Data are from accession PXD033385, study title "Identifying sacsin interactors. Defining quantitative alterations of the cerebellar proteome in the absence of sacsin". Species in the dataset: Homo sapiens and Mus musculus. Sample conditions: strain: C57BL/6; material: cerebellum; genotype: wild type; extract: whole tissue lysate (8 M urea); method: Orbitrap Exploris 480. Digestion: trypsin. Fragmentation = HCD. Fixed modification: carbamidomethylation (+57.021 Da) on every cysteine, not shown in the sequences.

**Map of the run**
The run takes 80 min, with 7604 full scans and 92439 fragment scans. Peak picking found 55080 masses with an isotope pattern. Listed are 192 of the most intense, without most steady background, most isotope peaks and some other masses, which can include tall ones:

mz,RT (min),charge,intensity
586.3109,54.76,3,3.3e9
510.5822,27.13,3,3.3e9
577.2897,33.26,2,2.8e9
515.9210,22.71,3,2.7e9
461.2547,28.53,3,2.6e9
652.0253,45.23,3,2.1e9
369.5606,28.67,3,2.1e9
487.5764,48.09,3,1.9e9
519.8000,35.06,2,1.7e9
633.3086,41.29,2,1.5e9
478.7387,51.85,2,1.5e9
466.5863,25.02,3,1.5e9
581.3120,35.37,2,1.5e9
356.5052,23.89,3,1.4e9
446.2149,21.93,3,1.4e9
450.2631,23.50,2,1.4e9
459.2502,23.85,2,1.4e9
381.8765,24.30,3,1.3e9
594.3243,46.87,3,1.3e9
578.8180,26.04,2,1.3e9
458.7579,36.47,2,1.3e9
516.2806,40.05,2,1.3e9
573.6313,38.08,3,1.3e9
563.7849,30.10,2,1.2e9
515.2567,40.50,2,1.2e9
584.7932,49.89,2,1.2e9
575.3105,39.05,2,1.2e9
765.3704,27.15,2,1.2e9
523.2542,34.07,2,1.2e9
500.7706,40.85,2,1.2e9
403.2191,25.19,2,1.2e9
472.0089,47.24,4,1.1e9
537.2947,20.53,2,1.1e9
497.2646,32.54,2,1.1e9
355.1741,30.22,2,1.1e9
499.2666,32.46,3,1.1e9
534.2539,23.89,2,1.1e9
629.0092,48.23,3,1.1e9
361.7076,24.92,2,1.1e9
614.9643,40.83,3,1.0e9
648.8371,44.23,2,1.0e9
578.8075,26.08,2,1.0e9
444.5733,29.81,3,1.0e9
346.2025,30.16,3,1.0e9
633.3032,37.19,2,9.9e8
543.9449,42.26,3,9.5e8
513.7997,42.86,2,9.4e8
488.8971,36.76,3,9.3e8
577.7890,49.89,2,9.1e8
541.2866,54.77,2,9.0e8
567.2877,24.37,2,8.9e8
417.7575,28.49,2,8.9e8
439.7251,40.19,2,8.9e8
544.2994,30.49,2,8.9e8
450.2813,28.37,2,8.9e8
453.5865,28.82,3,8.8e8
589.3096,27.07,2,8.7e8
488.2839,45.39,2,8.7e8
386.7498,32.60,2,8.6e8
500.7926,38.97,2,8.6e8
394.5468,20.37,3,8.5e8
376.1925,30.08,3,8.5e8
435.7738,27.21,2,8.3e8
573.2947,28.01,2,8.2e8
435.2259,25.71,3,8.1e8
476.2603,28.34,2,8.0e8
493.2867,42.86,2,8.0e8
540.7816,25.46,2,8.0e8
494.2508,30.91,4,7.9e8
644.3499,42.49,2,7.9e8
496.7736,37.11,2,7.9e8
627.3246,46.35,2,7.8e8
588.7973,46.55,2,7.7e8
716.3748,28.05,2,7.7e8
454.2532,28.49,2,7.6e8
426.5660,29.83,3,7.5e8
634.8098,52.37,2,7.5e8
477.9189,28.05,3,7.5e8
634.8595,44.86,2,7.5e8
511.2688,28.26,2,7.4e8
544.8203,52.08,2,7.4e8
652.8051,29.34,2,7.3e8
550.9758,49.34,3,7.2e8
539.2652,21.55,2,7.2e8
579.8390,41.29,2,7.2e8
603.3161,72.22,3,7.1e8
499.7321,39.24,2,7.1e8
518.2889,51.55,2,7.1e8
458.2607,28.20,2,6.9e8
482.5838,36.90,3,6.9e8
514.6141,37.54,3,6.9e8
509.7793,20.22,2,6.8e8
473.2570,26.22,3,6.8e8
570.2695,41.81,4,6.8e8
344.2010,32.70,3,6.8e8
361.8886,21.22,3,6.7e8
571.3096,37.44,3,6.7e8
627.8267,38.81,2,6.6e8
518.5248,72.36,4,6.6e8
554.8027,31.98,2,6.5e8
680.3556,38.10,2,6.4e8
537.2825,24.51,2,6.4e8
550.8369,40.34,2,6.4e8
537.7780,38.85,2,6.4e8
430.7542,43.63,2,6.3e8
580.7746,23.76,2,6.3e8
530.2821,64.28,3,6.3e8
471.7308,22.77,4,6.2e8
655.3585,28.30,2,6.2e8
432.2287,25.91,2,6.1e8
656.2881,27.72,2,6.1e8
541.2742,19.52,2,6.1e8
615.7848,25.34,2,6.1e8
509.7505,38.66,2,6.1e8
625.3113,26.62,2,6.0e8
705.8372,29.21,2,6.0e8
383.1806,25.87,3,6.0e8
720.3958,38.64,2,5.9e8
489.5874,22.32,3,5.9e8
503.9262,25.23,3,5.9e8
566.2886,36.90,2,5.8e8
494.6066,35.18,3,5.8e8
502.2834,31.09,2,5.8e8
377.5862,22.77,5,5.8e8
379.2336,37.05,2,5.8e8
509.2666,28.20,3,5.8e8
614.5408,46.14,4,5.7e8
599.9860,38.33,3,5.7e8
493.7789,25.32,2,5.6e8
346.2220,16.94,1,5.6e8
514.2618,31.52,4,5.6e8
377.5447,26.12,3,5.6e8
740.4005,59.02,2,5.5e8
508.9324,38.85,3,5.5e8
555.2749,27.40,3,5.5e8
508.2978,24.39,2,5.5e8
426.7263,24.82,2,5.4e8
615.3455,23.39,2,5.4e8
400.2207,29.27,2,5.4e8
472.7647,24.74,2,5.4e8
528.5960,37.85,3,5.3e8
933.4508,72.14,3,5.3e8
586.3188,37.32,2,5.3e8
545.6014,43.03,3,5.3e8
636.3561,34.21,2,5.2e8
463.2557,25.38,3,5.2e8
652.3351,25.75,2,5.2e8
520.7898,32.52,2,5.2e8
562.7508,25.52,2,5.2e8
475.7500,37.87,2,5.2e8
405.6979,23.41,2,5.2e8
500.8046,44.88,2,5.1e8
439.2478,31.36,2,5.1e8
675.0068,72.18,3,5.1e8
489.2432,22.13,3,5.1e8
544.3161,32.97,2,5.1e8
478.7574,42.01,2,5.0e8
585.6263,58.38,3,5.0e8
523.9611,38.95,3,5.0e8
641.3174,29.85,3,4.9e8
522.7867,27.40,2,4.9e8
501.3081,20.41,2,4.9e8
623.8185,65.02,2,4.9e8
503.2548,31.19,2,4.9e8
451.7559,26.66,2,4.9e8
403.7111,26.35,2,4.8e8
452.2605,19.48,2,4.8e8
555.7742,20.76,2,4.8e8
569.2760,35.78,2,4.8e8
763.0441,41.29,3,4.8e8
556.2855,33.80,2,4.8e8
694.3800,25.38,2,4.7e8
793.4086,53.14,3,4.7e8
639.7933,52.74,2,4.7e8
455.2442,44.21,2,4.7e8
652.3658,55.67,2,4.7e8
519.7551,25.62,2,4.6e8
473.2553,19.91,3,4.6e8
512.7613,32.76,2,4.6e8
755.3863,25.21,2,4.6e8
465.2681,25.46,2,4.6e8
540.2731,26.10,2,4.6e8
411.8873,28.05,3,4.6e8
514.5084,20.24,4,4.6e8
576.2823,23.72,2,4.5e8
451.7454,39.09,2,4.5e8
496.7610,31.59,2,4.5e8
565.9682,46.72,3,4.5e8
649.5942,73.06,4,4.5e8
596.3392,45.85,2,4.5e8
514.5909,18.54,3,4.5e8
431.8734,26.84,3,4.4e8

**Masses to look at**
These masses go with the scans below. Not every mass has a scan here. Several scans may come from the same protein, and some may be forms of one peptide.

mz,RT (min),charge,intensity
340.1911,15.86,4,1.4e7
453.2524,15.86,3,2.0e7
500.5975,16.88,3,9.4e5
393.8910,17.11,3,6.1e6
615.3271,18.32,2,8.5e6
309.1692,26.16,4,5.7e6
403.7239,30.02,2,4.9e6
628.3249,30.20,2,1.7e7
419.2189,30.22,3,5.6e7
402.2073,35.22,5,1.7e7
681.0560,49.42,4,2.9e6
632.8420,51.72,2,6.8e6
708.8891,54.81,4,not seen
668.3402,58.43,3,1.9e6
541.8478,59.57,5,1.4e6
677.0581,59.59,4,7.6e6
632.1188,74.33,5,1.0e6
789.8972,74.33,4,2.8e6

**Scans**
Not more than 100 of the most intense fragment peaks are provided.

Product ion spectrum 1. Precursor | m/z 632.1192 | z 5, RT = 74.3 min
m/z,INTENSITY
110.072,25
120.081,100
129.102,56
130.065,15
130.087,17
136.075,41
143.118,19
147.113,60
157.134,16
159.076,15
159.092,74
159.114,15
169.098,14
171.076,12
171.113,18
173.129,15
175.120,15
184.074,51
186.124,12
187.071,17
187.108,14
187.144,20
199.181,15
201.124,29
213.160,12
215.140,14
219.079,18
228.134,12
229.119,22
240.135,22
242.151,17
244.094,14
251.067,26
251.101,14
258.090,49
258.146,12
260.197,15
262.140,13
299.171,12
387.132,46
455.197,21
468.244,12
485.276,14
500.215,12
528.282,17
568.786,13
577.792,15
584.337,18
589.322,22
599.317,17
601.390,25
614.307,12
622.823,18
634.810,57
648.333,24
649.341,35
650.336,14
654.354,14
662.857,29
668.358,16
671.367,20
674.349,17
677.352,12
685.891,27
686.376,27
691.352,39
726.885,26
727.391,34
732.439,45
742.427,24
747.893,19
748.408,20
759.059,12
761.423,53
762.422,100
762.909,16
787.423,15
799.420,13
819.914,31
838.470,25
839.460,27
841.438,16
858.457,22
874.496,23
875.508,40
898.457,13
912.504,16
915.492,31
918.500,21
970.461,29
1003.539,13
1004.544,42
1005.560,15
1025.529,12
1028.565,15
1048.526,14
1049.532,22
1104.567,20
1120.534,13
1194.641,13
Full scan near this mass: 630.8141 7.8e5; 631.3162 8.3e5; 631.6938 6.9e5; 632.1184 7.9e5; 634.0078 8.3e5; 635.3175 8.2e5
What it could be:
1. RLEEASLLHQFQADADDIDAWMLDILK	secure
Matched peaks: 110.072 imm(H); 120.081 imm(F); 129.102 y_1-18; 130.087 y_1-17; 147.113 y_1; 159.092 imm(W); 187.144 y_3^2+; 260.197 y_2; 528.282 b_4; 589.322 b_10^2+; 599.317 b_5; 601.390 y_5; 662.857 b_11^2+; 726.885 b_12^2+; 727.391 b_12^2+ isotope; 732.439 y_6; 799.420 b_7; 819.914 b_14^2+; 912.504 b_8; 918.500 y_7; 970.461 b_17^2+; 1104.567 y_9

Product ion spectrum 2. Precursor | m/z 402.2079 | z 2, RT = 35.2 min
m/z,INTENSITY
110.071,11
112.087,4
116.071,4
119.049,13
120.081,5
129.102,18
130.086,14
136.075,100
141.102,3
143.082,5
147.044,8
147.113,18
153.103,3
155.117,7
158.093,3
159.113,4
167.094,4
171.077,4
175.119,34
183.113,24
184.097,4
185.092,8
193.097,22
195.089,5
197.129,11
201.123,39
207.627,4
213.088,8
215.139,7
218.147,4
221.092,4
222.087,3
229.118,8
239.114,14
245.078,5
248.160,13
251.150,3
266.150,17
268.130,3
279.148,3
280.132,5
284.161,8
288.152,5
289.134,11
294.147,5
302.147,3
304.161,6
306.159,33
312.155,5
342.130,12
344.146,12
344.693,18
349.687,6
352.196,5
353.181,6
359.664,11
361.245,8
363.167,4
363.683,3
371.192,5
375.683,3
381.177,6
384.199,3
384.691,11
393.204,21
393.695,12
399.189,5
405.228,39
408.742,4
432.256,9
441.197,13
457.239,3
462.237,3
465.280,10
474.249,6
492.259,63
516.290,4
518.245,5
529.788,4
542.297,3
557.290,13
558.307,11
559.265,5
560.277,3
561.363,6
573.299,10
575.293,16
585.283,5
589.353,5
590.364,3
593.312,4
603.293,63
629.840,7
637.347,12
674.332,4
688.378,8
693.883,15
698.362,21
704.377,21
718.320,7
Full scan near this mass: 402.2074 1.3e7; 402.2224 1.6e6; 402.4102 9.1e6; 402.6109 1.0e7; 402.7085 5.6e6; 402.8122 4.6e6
What it could be:
1. DLT[-18.0106]SVMR	probable
Matched peaks: 112.087 imm(R-17); 158.093 y_1-17; 175.119 y_1; 201.123 a_2; 229.118 b_2; 279.148 y_5-18^2+; 284.161 a_3; 288.152 y_5^2+; 289.134 y_2-17; 294.147 b_3-18; 306.159 y_2; 312.155 b_3; 344.693 y_6^2+; 371.192 a_4; 381.177 b_4-18; 393.204 precursor-18^2+; 393.695 precursor-17^2+; 399.189 b_4; 405.228 y_3; 474.249 y_4-18; 492.259 y_4; 557.290 y_5-18; 575.293 y_5; 688.378 y_6

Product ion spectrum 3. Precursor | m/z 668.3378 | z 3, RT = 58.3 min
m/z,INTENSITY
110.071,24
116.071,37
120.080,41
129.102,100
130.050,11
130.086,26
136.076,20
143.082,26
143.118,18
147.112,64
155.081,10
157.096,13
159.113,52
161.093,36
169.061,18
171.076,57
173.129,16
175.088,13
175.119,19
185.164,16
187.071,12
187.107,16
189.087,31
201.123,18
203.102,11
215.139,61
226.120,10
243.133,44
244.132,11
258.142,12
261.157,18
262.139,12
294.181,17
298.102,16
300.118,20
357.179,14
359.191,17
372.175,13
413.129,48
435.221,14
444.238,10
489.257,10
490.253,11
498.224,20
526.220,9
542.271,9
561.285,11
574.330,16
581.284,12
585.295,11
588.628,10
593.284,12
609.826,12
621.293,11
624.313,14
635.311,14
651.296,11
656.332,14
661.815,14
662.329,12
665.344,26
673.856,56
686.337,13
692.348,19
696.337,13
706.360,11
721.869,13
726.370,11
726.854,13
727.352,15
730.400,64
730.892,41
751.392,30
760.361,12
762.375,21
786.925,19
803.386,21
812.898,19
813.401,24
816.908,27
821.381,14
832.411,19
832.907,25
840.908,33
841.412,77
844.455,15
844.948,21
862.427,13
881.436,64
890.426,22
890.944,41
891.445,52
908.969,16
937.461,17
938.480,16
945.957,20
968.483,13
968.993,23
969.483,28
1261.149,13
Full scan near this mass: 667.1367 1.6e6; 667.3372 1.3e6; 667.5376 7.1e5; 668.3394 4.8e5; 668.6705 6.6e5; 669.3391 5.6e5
What it could be:
1. EGEDLIQQLRDSAISSNK	secure
Matched peaks: 129.102 y_1-18; 130.086 y_1-17; 147.112 y_1; 169.061 b_2-18; 187.071 b_2; 244.132 y_2-17; 261.157 y_2; 298.102 b_3-18; 359.191 int(SAIS); 413.129 b_4-18; 435.221 y_4; 489.257 y_9^2+; 526.220 b_5-18; 609.826 y_11^2+; 662.329 precursor-18^3+; 665.344 y_12-17^2+; 673.856 y_12^2+; 706.360 y_7; 721.869 y_13-17^2+; 730.400 y_13^2+; 786.925 y_14^2+; 803.386 y_8-18; 844.455 y_15^2+; 908.969 y_16^2+

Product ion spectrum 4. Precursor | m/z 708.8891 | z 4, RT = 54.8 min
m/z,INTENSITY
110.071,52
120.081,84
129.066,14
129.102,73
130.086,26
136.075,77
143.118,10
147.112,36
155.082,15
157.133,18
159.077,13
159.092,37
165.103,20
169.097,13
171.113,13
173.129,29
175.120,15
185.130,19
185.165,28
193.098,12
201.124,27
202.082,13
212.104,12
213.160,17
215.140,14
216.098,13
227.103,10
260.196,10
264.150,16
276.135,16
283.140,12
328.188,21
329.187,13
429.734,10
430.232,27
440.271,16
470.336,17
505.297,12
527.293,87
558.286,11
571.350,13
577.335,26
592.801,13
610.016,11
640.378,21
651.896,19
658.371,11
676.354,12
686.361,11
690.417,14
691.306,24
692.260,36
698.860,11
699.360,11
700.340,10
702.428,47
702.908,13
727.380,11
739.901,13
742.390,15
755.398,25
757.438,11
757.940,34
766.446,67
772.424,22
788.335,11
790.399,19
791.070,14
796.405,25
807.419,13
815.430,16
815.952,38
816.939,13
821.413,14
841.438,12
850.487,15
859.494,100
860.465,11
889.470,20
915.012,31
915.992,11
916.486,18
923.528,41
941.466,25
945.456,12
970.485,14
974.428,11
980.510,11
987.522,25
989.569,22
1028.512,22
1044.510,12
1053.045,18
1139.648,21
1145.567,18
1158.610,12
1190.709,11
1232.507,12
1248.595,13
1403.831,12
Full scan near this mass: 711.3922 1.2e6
What it could be:
1. KLSELSNSQQSVQTLSLWLIHHRK	secure
Matched peaks: 110.071 imm(H); 129.102 y_1-18; 130.086 y_1-17; 147.112 y_1; 159.092 imm(W); 430.232 b_8^2+; 440.271 y_3; 558.286 b_10^2+; 571.350 b_5; 577.335 y_4; 592.801 b_11-18^2+; 640.378 b_6-18; 651.896 y_10^2+; 658.371 b_6; 690.417 y_5; 702.428 y_11^2+; 755.398 b_7-17; 757.438 y_12-18^2+; 757.940 y_12-17^2+; 766.446 y_12^2+; 772.424 b_7; 841.438 b_8-18; 850.487 y_14-18^2+; 859.494 y_14^2+; 915.012 y_15-17^2+; 923.528 y_15^2+; 970.485 b_9-17; 987.522 b_9; 989.569 y_7; 1403.831 y_11

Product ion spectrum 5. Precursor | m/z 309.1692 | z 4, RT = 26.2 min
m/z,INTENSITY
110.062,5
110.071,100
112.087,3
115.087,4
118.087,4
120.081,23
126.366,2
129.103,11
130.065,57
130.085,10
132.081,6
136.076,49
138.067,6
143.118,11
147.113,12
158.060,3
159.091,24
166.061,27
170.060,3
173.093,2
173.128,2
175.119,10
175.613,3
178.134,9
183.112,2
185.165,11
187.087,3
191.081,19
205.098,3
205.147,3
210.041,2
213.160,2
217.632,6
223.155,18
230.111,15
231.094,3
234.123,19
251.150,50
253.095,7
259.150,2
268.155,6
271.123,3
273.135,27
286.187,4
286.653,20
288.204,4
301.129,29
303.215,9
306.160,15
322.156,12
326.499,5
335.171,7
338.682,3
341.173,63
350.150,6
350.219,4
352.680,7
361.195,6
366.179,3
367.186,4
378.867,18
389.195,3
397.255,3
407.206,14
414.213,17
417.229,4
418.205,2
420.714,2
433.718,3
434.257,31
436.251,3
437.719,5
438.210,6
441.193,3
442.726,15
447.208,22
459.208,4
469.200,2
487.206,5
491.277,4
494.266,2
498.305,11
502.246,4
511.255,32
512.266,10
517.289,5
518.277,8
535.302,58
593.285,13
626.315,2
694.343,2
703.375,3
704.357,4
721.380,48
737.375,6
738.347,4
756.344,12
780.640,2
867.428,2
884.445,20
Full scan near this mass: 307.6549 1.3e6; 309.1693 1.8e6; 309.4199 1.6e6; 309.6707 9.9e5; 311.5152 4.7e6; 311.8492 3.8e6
What it could be:
1. VLHYWTMRK	secure
Matched peaks: 110.071 imm(H); 112.087 imm(R-17); 129.103 y_1-18; 130.085 y_1-17; 136.076 imm(Y); 147.113 y_1; 159.091 imm(W); 175.613 b_3^2+; 185.165 a_2; 213.160 b_2; 217.632 y_3^2+; 223.155 int(LH-28); 251.150 int(LH); 259.150 y_4-18^2+; 268.155 y_4^2+; 273.135 int(HY-28); 286.187 y_2-17; 301.129 int(HY); 303.215 y_2; 322.156 int(YW-28); 341.173 y_7^3+; 350.150 int(YW); 350.219 b_3; 352.680 y_5-17^2+; 361.195 y_5^2+; 378.867 y_8^3+; 389.195 int(TMR); 414.213 int(LHY); 417.229 y_3-17; 433.718 y_6-18^2+; 434.257 y_3; 442.726 y_6^2+; 487.206 int(HYW); 502.246 y_7-18^2+; 511.255 y_7^2+; 517.289 y_4-18; 518.277 y_4-17; 535.302 y_4; 703.375 y_5-18; 704.357 y_5-17; 721.380 y_5; 884.445 y_6

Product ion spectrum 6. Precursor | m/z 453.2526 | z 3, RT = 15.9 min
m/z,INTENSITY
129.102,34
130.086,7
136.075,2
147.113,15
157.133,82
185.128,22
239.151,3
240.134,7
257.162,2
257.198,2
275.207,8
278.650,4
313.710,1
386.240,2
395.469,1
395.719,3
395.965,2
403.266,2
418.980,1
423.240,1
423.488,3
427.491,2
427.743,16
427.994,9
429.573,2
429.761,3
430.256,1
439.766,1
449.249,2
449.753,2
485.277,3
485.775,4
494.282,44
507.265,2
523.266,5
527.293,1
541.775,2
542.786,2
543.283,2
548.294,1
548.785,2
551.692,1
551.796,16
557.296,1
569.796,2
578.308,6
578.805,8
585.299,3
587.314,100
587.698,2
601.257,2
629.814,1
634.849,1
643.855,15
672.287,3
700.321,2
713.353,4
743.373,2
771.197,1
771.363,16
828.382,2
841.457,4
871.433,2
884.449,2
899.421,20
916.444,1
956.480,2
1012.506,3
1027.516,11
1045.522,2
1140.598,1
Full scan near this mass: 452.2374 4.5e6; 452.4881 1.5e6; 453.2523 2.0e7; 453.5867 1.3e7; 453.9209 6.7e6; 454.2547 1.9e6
What it could be:
1. ALADEREAVQKK	secure
Matched peaks: 129.102 y_1-18; 130.086 y_1-17; 147.113 y_1; 157.133 a_2; 185.128 b_2; 257.162 int(QK); 257.198 y_2-18; 275.207 y_2; 386.240 y_3-17; 403.266 y_3; 429.573 y_11^3+; 429.761 y_7^2+; 485.277 y_8-18^2+; 494.282 y_8^2+; 542.786 y_9-18^2+; 543.283 y_9-17^2+; 551.796 y_9^2+; 578.308 y_10-18^2+; 578.805 y_10-17^2+; 587.314 y_10^2+; 634.849 y_11-18^2+; 643.855 y_11^2+

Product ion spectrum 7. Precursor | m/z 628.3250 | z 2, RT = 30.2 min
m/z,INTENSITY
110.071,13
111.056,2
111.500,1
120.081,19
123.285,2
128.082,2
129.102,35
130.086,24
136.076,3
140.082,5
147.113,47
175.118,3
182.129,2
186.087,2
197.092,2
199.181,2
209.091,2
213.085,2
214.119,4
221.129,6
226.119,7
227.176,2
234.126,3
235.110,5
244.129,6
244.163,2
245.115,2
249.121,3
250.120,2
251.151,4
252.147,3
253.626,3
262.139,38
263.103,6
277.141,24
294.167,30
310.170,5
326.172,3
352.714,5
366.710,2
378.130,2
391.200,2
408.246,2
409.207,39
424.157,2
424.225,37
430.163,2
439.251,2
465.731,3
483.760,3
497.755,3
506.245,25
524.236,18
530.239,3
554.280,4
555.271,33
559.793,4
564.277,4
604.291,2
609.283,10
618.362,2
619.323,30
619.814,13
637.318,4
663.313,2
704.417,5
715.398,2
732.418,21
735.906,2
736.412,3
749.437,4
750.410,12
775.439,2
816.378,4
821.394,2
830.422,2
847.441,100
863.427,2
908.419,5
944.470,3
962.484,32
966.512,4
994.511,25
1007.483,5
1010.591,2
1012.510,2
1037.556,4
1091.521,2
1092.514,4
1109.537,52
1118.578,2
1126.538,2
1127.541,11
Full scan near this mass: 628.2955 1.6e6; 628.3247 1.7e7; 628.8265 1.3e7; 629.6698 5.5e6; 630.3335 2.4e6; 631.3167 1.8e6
What it could be:
1. HRPDLIDFDK	secure
Matched peaks: 110.071 imm(H); 120.081 imm(F); 129.102 y_1-18; 130.086 y_1-17; 147.113 y_1; 199.181 int(LI-28); 213.085 int(PD); 227.176 int(LI); 244.129 y_2-18; 245.115 y_2-17; 262.139 y_2; 263.103 int(DF); 277.141 b_2-17; 294.167 b_2; 310.170 b_5^2+; 326.172 int(PDL); 366.710 b_6^2+; 378.130 int(DFD); 391.200 y_3-18; 409.207 y_3; 424.225 b_7^2+; 439.251 int(PDLI); 497.755 b_8^2+; 506.245 b_4; 524.236 y_4; 554.280 int(PDLID); 555.271 b_9^2+; 559.793 y_9^2+; 619.323 b_5; 619.814 precursor-17^2+; 637.318 y_5; 704.417 a_6; 732.418 b_6; 750.410 y_6; 830.422 b_7-17; 847.441 b_7; 944.470 y_8-18; 962.484 y_8; 966.512 a_8; 994.511 b_8; 1091.521 b_9-18; 1092.514 b_9-17; 1109.537 b_9; 1118.578 y_9

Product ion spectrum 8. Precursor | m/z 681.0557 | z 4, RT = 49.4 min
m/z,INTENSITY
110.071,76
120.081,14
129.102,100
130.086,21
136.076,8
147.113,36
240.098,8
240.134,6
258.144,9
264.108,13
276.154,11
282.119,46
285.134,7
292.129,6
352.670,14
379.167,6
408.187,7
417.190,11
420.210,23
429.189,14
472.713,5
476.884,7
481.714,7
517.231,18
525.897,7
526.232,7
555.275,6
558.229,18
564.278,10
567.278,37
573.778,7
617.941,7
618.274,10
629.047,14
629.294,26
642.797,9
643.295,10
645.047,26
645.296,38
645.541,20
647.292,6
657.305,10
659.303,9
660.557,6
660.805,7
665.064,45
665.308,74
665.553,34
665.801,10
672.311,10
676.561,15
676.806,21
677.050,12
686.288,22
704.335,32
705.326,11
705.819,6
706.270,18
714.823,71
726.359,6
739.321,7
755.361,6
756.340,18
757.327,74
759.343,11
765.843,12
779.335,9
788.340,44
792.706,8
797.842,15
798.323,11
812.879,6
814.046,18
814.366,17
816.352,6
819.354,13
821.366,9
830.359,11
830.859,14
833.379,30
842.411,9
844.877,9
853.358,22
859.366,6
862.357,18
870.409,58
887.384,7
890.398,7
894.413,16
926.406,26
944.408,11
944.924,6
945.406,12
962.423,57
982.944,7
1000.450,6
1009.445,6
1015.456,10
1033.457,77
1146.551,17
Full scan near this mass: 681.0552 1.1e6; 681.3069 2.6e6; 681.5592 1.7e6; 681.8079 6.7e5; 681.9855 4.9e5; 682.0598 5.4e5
What it could be:
1. SGHFEQAIKEGEDM[+15.9949]IAEEHFGSEK	secure
Matched peaks: 110.071 imm(H); 120.081 imm(F); 129.102 y_1-18; 130.086 y_1-17; 147.113 y_1; 258.144 y_2-18; 264.108 b_3-18; 276.154 y_2; 282.119 b_3; 285.134 int(HF); 292.129 int(FGS); 352.670 y_6^2+; 379.167 b_7^2+; 408.187 y_7-18^2+; 417.190 y_7^2+; 420.210 y_4; 429.189 b_4; 472.713 y_8-18^2+; 476.884 b_13^3+; 481.714 y_8^2+; 517.231 y_9^2+; 525.897 b_14^3+; 526.232 b_14^3+ isotope; 555.275 b_10-18^2+; 558.229 b_5; 564.278 b_10^2+; 567.278 y_5; 573.778 y_10^2+; 617.941 y_16^3+; 618.274 y_16^3+ isotope; 645.047 y_22^4+; 645.296 y_22^4+ isotope; 645.541 y_22^4+ 2nd isotope; 647.292 y_11^2+; 657.305 b_12^2+; 659.303 y_23^4+; 676.561 precursor-18^4+; 676.806 precursor-17^4+; 686.288 b_6; 704.335 y_6; 705.819 b_13-18^2+; 714.823 b_13^2+; 739.321 b_7-18; 757.327 b_7; 765.843 y_14-64^2+; 779.335 b_14-18^2+; 788.340 b_14^2+; 797.842 y_14^2+; 814.046 y_21^3+; 816.352 y_7-17; 830.359 y_15-64^2+; 830.859 y_15-64^2+ isotope; 833.379 y_7; 842.411 a_8; 844.877 b_15^2+; 853.358 y_15-18^2+; 862.357 y_15^2+; 870.409 b_8; 894.413 y_16-64^2+; 926.406 y_16^2+; 944.408 y_8-18; 944.924 b_17^2+; 945.406 y_8-17; 962.423 y_8; 982.944 y_17^2+; 1000.450 b_18-18^2+; 1009.445 b_18^2+; 1015.456 y_9-18; 1033.457 y_9; 1146.551 y_10

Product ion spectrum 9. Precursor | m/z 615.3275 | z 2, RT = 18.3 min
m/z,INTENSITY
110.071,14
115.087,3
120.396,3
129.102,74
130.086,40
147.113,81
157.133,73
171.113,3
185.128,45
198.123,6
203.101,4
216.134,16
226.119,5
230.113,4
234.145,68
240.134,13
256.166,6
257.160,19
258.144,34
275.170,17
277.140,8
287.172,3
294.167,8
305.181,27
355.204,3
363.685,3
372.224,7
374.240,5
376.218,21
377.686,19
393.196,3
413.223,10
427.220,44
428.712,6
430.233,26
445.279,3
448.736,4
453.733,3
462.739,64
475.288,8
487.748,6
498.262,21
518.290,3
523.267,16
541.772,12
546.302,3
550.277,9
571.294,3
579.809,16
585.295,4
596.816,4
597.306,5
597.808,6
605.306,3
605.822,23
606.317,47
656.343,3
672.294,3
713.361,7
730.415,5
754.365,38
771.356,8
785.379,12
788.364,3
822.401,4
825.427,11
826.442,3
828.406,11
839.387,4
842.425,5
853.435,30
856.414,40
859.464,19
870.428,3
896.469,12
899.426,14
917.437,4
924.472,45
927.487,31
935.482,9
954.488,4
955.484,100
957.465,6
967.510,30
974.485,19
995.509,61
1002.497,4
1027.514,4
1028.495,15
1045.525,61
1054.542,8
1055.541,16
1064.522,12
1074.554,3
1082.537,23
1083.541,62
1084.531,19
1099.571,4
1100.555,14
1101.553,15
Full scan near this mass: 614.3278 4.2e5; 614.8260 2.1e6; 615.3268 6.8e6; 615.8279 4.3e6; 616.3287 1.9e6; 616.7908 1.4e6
Compared with scan 6, the neutral mass is about 128.10 Da lighter. Shared peaks include scan 6's b_2 and y_1. Shifted by that mass, divided by the ion's charge: scan 6's y_3 to 275.170 (y_2 here), y_8^2+ to 430.233 (y_7^2+ here), y_9^2+ to 487.748 (y_8^2+ here), y_10^2+ to 523.267 (y_9^2+ here), y_11^2+ to 579.809 (y_10^2+ here).
What it could be:
1. ALADEREAVQK	secure
Matched peaks: 129.102 y_1-18; 130.086 y_1-17; 147.113 y_1; 157.133 a_2; 171.113 int(AV); 185.128 b_2; 256.166 b_3; 257.160 y_2-18; 258.144 y_2-17; 275.170 y_2; 374.240 y_3; 393.196 b_7^2+; 428.712 b_8^2+; 430.233 y_7^2+; 445.279 y_4; 487.748 y_8^2+; 523.267 y_9^2+; 571.294 y_10-17^2+; 579.809 y_10^2+; 606.317 precursor-18^2+; 730.415 y_6; 785.379 b_7; 839.387 b_8-17; 856.414 b_8; 859.464 y_7; 927.487 a_9; 955.484 b_9; 957.465 y_8-17; 974.485 y_8; 1027.514 y_9-18; 1028.495 y_9-17; 1045.525 y_9; 1055.541 a_10; 1083.541 b_10
Probable co-eluting peptide: HRISMEVAASK (2+, m/z 614.83): 234.145 y_2; 294.167 b_2; 305.181 y_3; 376.218 y_4; 475.288 y_5; 754.365 b_6; 822.401 y_8; 853.435 b_7; 924.472 b_8; 935.482 y_9; 995.509 b_9; 1082.537 b_10

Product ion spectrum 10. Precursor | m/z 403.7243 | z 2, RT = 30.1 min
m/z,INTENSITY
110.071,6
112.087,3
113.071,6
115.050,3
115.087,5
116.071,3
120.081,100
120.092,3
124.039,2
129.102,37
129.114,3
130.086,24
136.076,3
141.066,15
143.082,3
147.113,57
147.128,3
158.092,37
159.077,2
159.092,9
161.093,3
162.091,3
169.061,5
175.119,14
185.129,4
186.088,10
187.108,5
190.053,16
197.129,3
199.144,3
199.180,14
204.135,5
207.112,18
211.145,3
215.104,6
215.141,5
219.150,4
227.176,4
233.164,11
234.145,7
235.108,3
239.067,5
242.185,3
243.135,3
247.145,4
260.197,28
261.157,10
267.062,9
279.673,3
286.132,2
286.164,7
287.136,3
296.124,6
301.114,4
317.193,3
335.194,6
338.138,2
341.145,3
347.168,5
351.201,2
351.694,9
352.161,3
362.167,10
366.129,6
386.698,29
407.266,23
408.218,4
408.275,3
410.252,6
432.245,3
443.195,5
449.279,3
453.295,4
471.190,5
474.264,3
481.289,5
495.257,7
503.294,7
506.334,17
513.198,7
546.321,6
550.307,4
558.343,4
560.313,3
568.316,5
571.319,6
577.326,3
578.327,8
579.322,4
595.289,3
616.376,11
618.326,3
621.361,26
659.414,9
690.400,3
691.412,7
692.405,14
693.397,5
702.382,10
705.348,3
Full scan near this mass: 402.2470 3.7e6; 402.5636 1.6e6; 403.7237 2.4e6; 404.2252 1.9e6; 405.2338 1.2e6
What it could be:
1. NADVFLK	secure
Matched peaks: 120.081 imm(F); 129.102 y_1-18; 130.086 y_1-17; 147.113 y_1; 158.092 a_2; 169.061 b_2-17; 186.088 b_2; 242.185 y_2-18; 260.197 y_2; 301.114 b_3; 407.266 y_3; 506.334 y_4; 621.361 y_5; 692.405 y_6

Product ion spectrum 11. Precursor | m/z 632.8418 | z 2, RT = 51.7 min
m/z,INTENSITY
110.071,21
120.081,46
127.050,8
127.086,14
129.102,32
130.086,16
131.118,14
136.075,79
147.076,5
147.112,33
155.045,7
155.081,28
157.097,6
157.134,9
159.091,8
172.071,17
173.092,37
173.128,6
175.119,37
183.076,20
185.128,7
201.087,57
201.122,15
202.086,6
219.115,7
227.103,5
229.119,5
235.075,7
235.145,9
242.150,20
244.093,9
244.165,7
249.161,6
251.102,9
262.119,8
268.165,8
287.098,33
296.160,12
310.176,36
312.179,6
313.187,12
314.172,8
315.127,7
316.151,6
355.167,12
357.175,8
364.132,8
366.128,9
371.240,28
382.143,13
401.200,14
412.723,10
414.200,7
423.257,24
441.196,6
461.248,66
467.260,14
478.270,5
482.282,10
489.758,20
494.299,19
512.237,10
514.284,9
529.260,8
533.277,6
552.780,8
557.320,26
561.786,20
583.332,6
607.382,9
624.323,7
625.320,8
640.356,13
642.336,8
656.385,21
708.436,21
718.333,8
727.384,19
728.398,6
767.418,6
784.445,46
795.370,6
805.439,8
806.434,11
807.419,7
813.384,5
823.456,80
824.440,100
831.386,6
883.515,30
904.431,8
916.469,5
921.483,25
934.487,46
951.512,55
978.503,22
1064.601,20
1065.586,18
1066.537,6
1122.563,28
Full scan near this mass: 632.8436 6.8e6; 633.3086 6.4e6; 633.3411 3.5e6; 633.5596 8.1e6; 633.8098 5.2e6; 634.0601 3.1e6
What it could be:
1. Q[+0.9840]ALQDTLALYK	secure
Matched peaks: 129.102 y_1-18; 130.086 y_1-17; 136.075 imm(Y); 147.112 y_1; 173.092 a_2; 183.076 b_2-18; 201.087 b_2; 296.160 b_3-18; 310.176 y_2; 313.187 int(ALQ); 314.172 b_3; 357.175 int(LQD); 401.200 int(DTLA); 423.257 y_3; 467.260 y_8-18^2+; 494.299 y_4; 607.382 y_5; 624.323 precursor-17^2+; 708.436 y_6; 805.439 y_7-18; 806.434 y_7-17; 823.456 y_7; 934.487 y_8-17; 951.512 y_8; 1064.601 y_9

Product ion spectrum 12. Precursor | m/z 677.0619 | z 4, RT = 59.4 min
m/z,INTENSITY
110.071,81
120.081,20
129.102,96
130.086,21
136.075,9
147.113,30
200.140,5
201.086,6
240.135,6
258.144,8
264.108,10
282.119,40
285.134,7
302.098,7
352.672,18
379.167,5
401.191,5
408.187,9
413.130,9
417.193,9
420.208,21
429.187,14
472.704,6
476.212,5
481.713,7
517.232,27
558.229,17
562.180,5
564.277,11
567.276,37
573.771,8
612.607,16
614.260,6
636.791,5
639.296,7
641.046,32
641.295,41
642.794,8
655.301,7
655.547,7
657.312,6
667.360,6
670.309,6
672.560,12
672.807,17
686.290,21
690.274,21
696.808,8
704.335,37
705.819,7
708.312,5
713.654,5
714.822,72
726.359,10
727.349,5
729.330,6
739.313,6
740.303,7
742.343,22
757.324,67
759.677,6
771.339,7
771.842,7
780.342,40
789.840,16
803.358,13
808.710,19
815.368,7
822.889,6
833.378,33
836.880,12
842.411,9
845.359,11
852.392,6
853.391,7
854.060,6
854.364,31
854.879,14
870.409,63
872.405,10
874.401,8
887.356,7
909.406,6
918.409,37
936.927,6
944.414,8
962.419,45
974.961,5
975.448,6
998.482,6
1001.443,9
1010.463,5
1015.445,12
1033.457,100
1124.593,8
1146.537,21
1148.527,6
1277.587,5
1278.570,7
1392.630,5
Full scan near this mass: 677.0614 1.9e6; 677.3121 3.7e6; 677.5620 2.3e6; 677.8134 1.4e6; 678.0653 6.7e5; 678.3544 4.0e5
Against scan 8, this peptide measures about 15.98 Da lighter. The peaks in common include that scan's y_7, y_7^2+, y_8, y_8^2+, y_9, y_9^2+, y_10 and y_10^2+. Shifted by that mass, divided by the ion's charge: scan 8's b_14^2+ to 780.342, b_15^2+ to 836.880, b_17^2+ to 936.927, b_18^2+ to 1001.443, y_11^2+ to 639.296.
What it could be:
1. SGHFEQAIKEGEDMIAEEHFGSEK	secure
Matched peaks: 110.071 imm(H); 120.081 imm(F); 129.102 y_1-18; 130.086 y_1-17; 147.113 y_1; 201.086 int(AE); 258.144 y_2-18; 264.108 b_3-18; 282.119 b_3; 285.134 int(HF); 302.098 int(GED); 352.672 y_6^2+; 379.167 b_7^2+; 401.191 a_4; 408.187 y_7-18^2+; 417.193 y_7^2+; 420.208 y_4; 429.187 b_4; 472.704 y_8-18^2+; 476.212 int(FEQA); 481.713 y_8^2+; 517.232 y_9^2+; 558.229 b_5; 564.277 b_10^2+; 567.276 y_5; 573.771 y_10^2+; 612.607 y_16^3+; 639.296 y_11^2+; 641.046 y_22^4+; 641.295 y_22^4+ isotope; 655.301 y_23^4+; 655.547 y_23^4+ isotope; 657.312 b_12^2+; 672.560 precursor-18^4+; 672.807 precursor-17^4+; 686.290 b_6; 696.808 y_12^2+; 704.335 y_6; 705.819 b_13-18^2+; 713.654 b_19^3+; 714.822 b_13^2+; 729.330 a_7; 739.313 b_7-18; 740.303 b_7-17; 757.324 b_7; 759.677 y_20^3+; 771.339 b_14-18^2+; 771.842 b_14-18^2+ isotope; 780.342 b_14^2+; 789.840 y_14^2+; 808.710 y_21^3+; 815.368 y_7-18; 833.378 y_7; 836.880 b_15^2+; 842.411 a_8; 845.359 y_15-18^2+; 852.392 b_8-18; 853.391 b_8-17; 854.364 y_15^2+; 870.409 b_8; 872.405 b_16^2+; 909.406 y_16-18^2+; 918.409 y_16^2+; 936.927 b_17^2+; 944.414 y_8-18; 962.419 y_8; 1001.443 b_18^2+; 1010.463 y_18^2+; 1015.445 y_9-18; 1033.457 y_9; 1146.537 y_10; 1277.587 y_11

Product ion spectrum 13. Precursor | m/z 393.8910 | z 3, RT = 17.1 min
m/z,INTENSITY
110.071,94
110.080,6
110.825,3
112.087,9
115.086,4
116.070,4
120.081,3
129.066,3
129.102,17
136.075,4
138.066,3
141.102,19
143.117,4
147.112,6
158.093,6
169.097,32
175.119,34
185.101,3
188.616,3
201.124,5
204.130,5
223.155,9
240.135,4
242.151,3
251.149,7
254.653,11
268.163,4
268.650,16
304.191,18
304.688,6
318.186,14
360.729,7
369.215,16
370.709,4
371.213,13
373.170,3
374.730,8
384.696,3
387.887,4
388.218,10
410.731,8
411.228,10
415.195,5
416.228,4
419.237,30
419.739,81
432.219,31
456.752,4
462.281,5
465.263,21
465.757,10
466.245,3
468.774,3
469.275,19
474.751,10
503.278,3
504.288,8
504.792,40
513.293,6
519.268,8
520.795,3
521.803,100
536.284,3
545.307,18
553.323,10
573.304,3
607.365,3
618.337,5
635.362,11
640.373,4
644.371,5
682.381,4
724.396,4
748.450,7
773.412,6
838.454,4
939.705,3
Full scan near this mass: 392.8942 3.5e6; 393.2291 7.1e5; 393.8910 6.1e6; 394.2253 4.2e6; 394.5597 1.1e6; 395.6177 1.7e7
What it could be:
1. HIREVIQER	secure
Matched peaks: 110.071 imm(H); 112.087 imm(R-17); 158.093 y_1-17; 175.119 y_1; 204.130 b_3^2+; 223.155 a_2; 242.151 int(IQ); 251.149 b_2; 268.650 b_4^2+; 318.186 b_5^2+; 374.730 b_6^2+; 387.887 precursor-18^3+; 388.218 precursor-17^3+; 415.195 y_3-17; 432.219 y_3; 456.752 y_7-17^2+; 465.263 y_7^2+; 503.278 b_8^2+; 513.293 y_8-17^2+; 519.268 b_4-17; 521.803 y_8^2+; 536.284 b_4; 545.307 y_4; 607.365 a_5; 618.337 b_5-17; 635.362 b_5; 644.371 y_5; 748.450 b_6; 773.412 y_6

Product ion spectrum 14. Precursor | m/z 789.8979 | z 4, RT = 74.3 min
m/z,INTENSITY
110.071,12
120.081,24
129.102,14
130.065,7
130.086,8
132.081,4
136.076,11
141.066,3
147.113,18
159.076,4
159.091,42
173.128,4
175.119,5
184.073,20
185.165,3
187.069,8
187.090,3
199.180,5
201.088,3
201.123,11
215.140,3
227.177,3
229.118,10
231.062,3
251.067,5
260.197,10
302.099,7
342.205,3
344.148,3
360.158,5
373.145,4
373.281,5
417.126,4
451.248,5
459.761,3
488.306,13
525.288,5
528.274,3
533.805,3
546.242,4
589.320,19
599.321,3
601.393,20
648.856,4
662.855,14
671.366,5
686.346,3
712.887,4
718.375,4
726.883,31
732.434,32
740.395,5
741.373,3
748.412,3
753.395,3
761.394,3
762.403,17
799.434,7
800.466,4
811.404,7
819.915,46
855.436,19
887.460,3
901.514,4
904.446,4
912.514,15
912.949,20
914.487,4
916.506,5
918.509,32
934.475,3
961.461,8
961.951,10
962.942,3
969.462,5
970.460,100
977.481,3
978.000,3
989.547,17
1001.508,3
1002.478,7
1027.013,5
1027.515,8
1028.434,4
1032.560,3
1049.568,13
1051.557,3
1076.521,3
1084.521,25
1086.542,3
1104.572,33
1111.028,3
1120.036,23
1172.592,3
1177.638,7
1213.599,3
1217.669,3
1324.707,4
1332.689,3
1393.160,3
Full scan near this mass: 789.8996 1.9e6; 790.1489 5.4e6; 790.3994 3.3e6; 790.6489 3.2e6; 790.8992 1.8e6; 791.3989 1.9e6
Same neutral mass as scan 1, at another charge and at about the same time. The peaks in common include that scan's b_14^2+, b_17^2+, y_1, y_2, y_5, y_6, y_7 and y_9.
What it could be:
1. RLEEASLLHQFQADADDIDAWMLDILK	secure
Matched peaks: 110.071 imm(H); 120.081 imm(F); 129.102 y_1-18; 130.086 y_1-17; 141.066 int(AS-18); 147.113 y_1; 159.076 int(AS); 159.091 imm(W); 173.128 int(SL-28); 187.069 int(AD); 199.180 int(LL-28); 201.088 int(EA); 201.123 int(SL); 227.177 int(LL); 229.118 int(DI); 231.062 int(DD); 260.197 y_2; 302.099 int(DAD); 342.205 int(LDI); 344.148 int(DDI); 360.158 int(MLD); 373.281 y_3; 417.126 int(DADD); 451.248 y_7-17^2+; 459.761 y_7^2+; 488.306 y_4; 525.288 b_9^2+; 528.274 b_4; 546.242 int(WMLD); 589.320 b_10^2+; 599.321 b_5; 601.393 y_5; 662.855 b_11^2+; 686.346 b_6; 718.375 b_12-17^2+; 726.883 b_12^2+; 732.434 y_6; 753.395 b_13-18^2+; 762.403 b_13^2+; 799.434 b_7; 811.404 b_14-17^2+; 819.915 b_14^2+; 855.436 b_15^2+; 904.446 b_16-17^2+; 912.514 b_8; 912.949 b_16^2+; 918.509 y_7; 961.461 b_17-18^2+; 961.951 b_17-17^2+; 970.460 b_17^2+; 989.547 y_8; 1027.013 b_18^2+; 1027.515 b_18^2+ isotope; 1032.560 b_9-17; 1049.568 b_9; 1084.521 b_19^2+; 1104.572 y_9; 1111.028 b_20-18^2+; 1120.036 b_20^2+; 1177.638 b_10; 1217.669 y_10; 1324.707 b_11; 1332.689 y_11

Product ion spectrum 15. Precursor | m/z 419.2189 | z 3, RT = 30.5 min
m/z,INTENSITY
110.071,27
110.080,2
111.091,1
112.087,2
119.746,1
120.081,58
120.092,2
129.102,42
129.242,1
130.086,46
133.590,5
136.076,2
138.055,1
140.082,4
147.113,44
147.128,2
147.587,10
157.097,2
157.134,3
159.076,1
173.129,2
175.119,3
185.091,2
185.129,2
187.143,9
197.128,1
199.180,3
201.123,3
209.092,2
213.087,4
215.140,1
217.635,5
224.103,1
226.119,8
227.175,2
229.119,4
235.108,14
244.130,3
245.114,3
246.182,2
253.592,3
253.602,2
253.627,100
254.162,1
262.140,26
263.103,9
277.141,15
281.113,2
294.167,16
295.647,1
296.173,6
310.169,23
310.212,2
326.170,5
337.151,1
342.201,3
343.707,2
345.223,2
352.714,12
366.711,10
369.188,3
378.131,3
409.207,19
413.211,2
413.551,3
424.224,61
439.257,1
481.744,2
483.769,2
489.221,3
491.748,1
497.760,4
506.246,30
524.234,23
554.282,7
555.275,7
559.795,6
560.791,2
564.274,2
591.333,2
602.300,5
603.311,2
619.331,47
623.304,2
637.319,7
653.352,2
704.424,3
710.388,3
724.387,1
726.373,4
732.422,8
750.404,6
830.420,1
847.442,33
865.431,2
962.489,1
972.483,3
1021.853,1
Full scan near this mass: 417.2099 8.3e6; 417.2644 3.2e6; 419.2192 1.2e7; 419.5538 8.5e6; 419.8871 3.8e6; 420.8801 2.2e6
The same neutral mass as scan 7, in a different charge state and at about the same time. The peaks in common include scan 7's y_1, y_2, y_3, y_4, y_5, y_6, y_8 and y_9^2+.
What it could be:
1. HRPDLIDFDK	secure
Matched peaks: 110.071 imm(H); 112.087 imm(R-17); 120.081 imm(F); 129.102 y_1-18; 130.086 y_1-17; 147.113 y_1; 147.587 b_2^2+; 185.091 int(PD-28); 199.180 int(LI-28); 201.123 int(DL-28); 213.087 int(PD); 227.175 int(LI); 229.119 int(DL); 235.108 int(DF-28); 244.130 y_2-18; 245.114 y_2-17; 253.627 b_4^2+; 254.162 int(RP); 262.140 y_2; 263.103 int(DF); 277.141 b_2-17; 294.167 b_2; 310.169 b_5^2+; 326.170 int(PDL); 342.201 int(DLI); 366.711 b_6^2+; 369.188 int(RPD); 378.131 int(DFD); 409.207 y_3; 424.224 b_7^2+; 439.257 int(PDLI); 481.744 y_8^2+; 489.221 b_4-17; 497.760 b_8^2+; 506.246 b_4; 524.234 y_4; 554.282 int(PDLID); 555.275 b_9^2+; 559.795 y_9^2+; 591.333 a_5; 602.300 b_5-17; 619.331 b_5; 637.319 y_5; 704.424 a_6; 732.422 b_6; 750.404 y_6; 830.420 b_7-17; 847.442 b_7; 865.431 y_7; 962.489 y_8

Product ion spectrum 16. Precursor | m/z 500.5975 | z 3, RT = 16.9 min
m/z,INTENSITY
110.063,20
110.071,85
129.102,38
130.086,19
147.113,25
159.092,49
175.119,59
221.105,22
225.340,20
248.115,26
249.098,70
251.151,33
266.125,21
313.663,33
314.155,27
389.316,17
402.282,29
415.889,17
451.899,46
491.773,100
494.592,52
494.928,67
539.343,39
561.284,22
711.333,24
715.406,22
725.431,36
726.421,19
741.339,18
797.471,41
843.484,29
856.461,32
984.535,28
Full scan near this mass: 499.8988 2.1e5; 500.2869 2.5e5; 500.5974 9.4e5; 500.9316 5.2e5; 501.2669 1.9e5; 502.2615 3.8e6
What it could be:
1. QHLHQMWHVRK	secure
Matched peaks: 110.071 imm(H); 129.102 y_1-18; 130.086 y_1-17; 147.113 y_1; 159.092 imm(W); 248.115 b_2-18; 249.098 b_2-17; 251.151 int(HL); 266.125 b_2; 313.663 b_5-18^2+; 314.155 b_5-17^2+; 402.282 y_3; 494.592 precursor-18^3+; 494.928 precursor-17^3+; 539.343 y_4; 725.431 y_5; 856.461 y_6; 984.535 y_7

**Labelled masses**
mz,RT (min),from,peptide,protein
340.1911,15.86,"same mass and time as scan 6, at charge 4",ALADEREAVQKK,Sptbn1 (or a close relative)
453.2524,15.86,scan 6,ALADEREAVQKK,Sptbn1 (or a close relative)
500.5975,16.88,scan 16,QHLHQMWHVRK,Trio (or a close relative)
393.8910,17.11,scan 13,HIREVIQER,Trio
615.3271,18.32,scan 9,ALADEREAVQK,Sptbn1 (or a close relative)
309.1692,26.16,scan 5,VLHYWTMRK,Trio
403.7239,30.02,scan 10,NADVFLK,Trio
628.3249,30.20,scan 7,HRPDLIDFDK,Sptbn1 (or a close relative)
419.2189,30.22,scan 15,HRPDLIDFDK,Sptbn1 (or a close relative)
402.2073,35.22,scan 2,DLT[-18.0106]SVMR,Sptbn1
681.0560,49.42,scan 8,SGHFEQAIKEGEDM[+15.9949]IAEEHFGSEK,Sptbn1
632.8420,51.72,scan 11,Q[+0.9840]ALQDTLALYK,Sptbn1
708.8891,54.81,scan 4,KLSELSNSQQSVQTLSLWLIHHRK,Rprd1a (or a close relative)
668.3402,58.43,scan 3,EGEDLIQQLRDSAISSNK,Trio
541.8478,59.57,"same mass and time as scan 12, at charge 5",SGHFEQAIKEGEDMIAEEHFGSEK,Sptbn1
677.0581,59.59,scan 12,SGHFEQAIKEGEDMIAEEHFGSEK,Sptbn1
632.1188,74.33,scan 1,RLEEASLLHQFQADADDIDAWMLDILK,Sptbn1
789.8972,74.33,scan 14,RLEEASLLHQFQADADDIDAWMLDILK,Sptbn1

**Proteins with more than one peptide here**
- Scans 1, 2, 6, 7, 8, 9, 11, 12, 14 and 15: 7 peptides of Spectrin beta chain, non-erythrocytic 1 (Sptbn1, Q62261). These scans cover residues 47-58, 215-224, 669-675, 691-714, 739-765 and 843-853 of its 2363 residues. 3 of the peptides could also come from a close relative.
- Scans 3, 5, 10, 13 and 16: 5 peptides of Triple functional domain protein (Trio, Q0KL02). These scans cover residues 323-333, 730-747, 1080-1086, 1123-1131 and 1585-1593 of its 3102 residues. 1 of the peptides could also come from a close relative.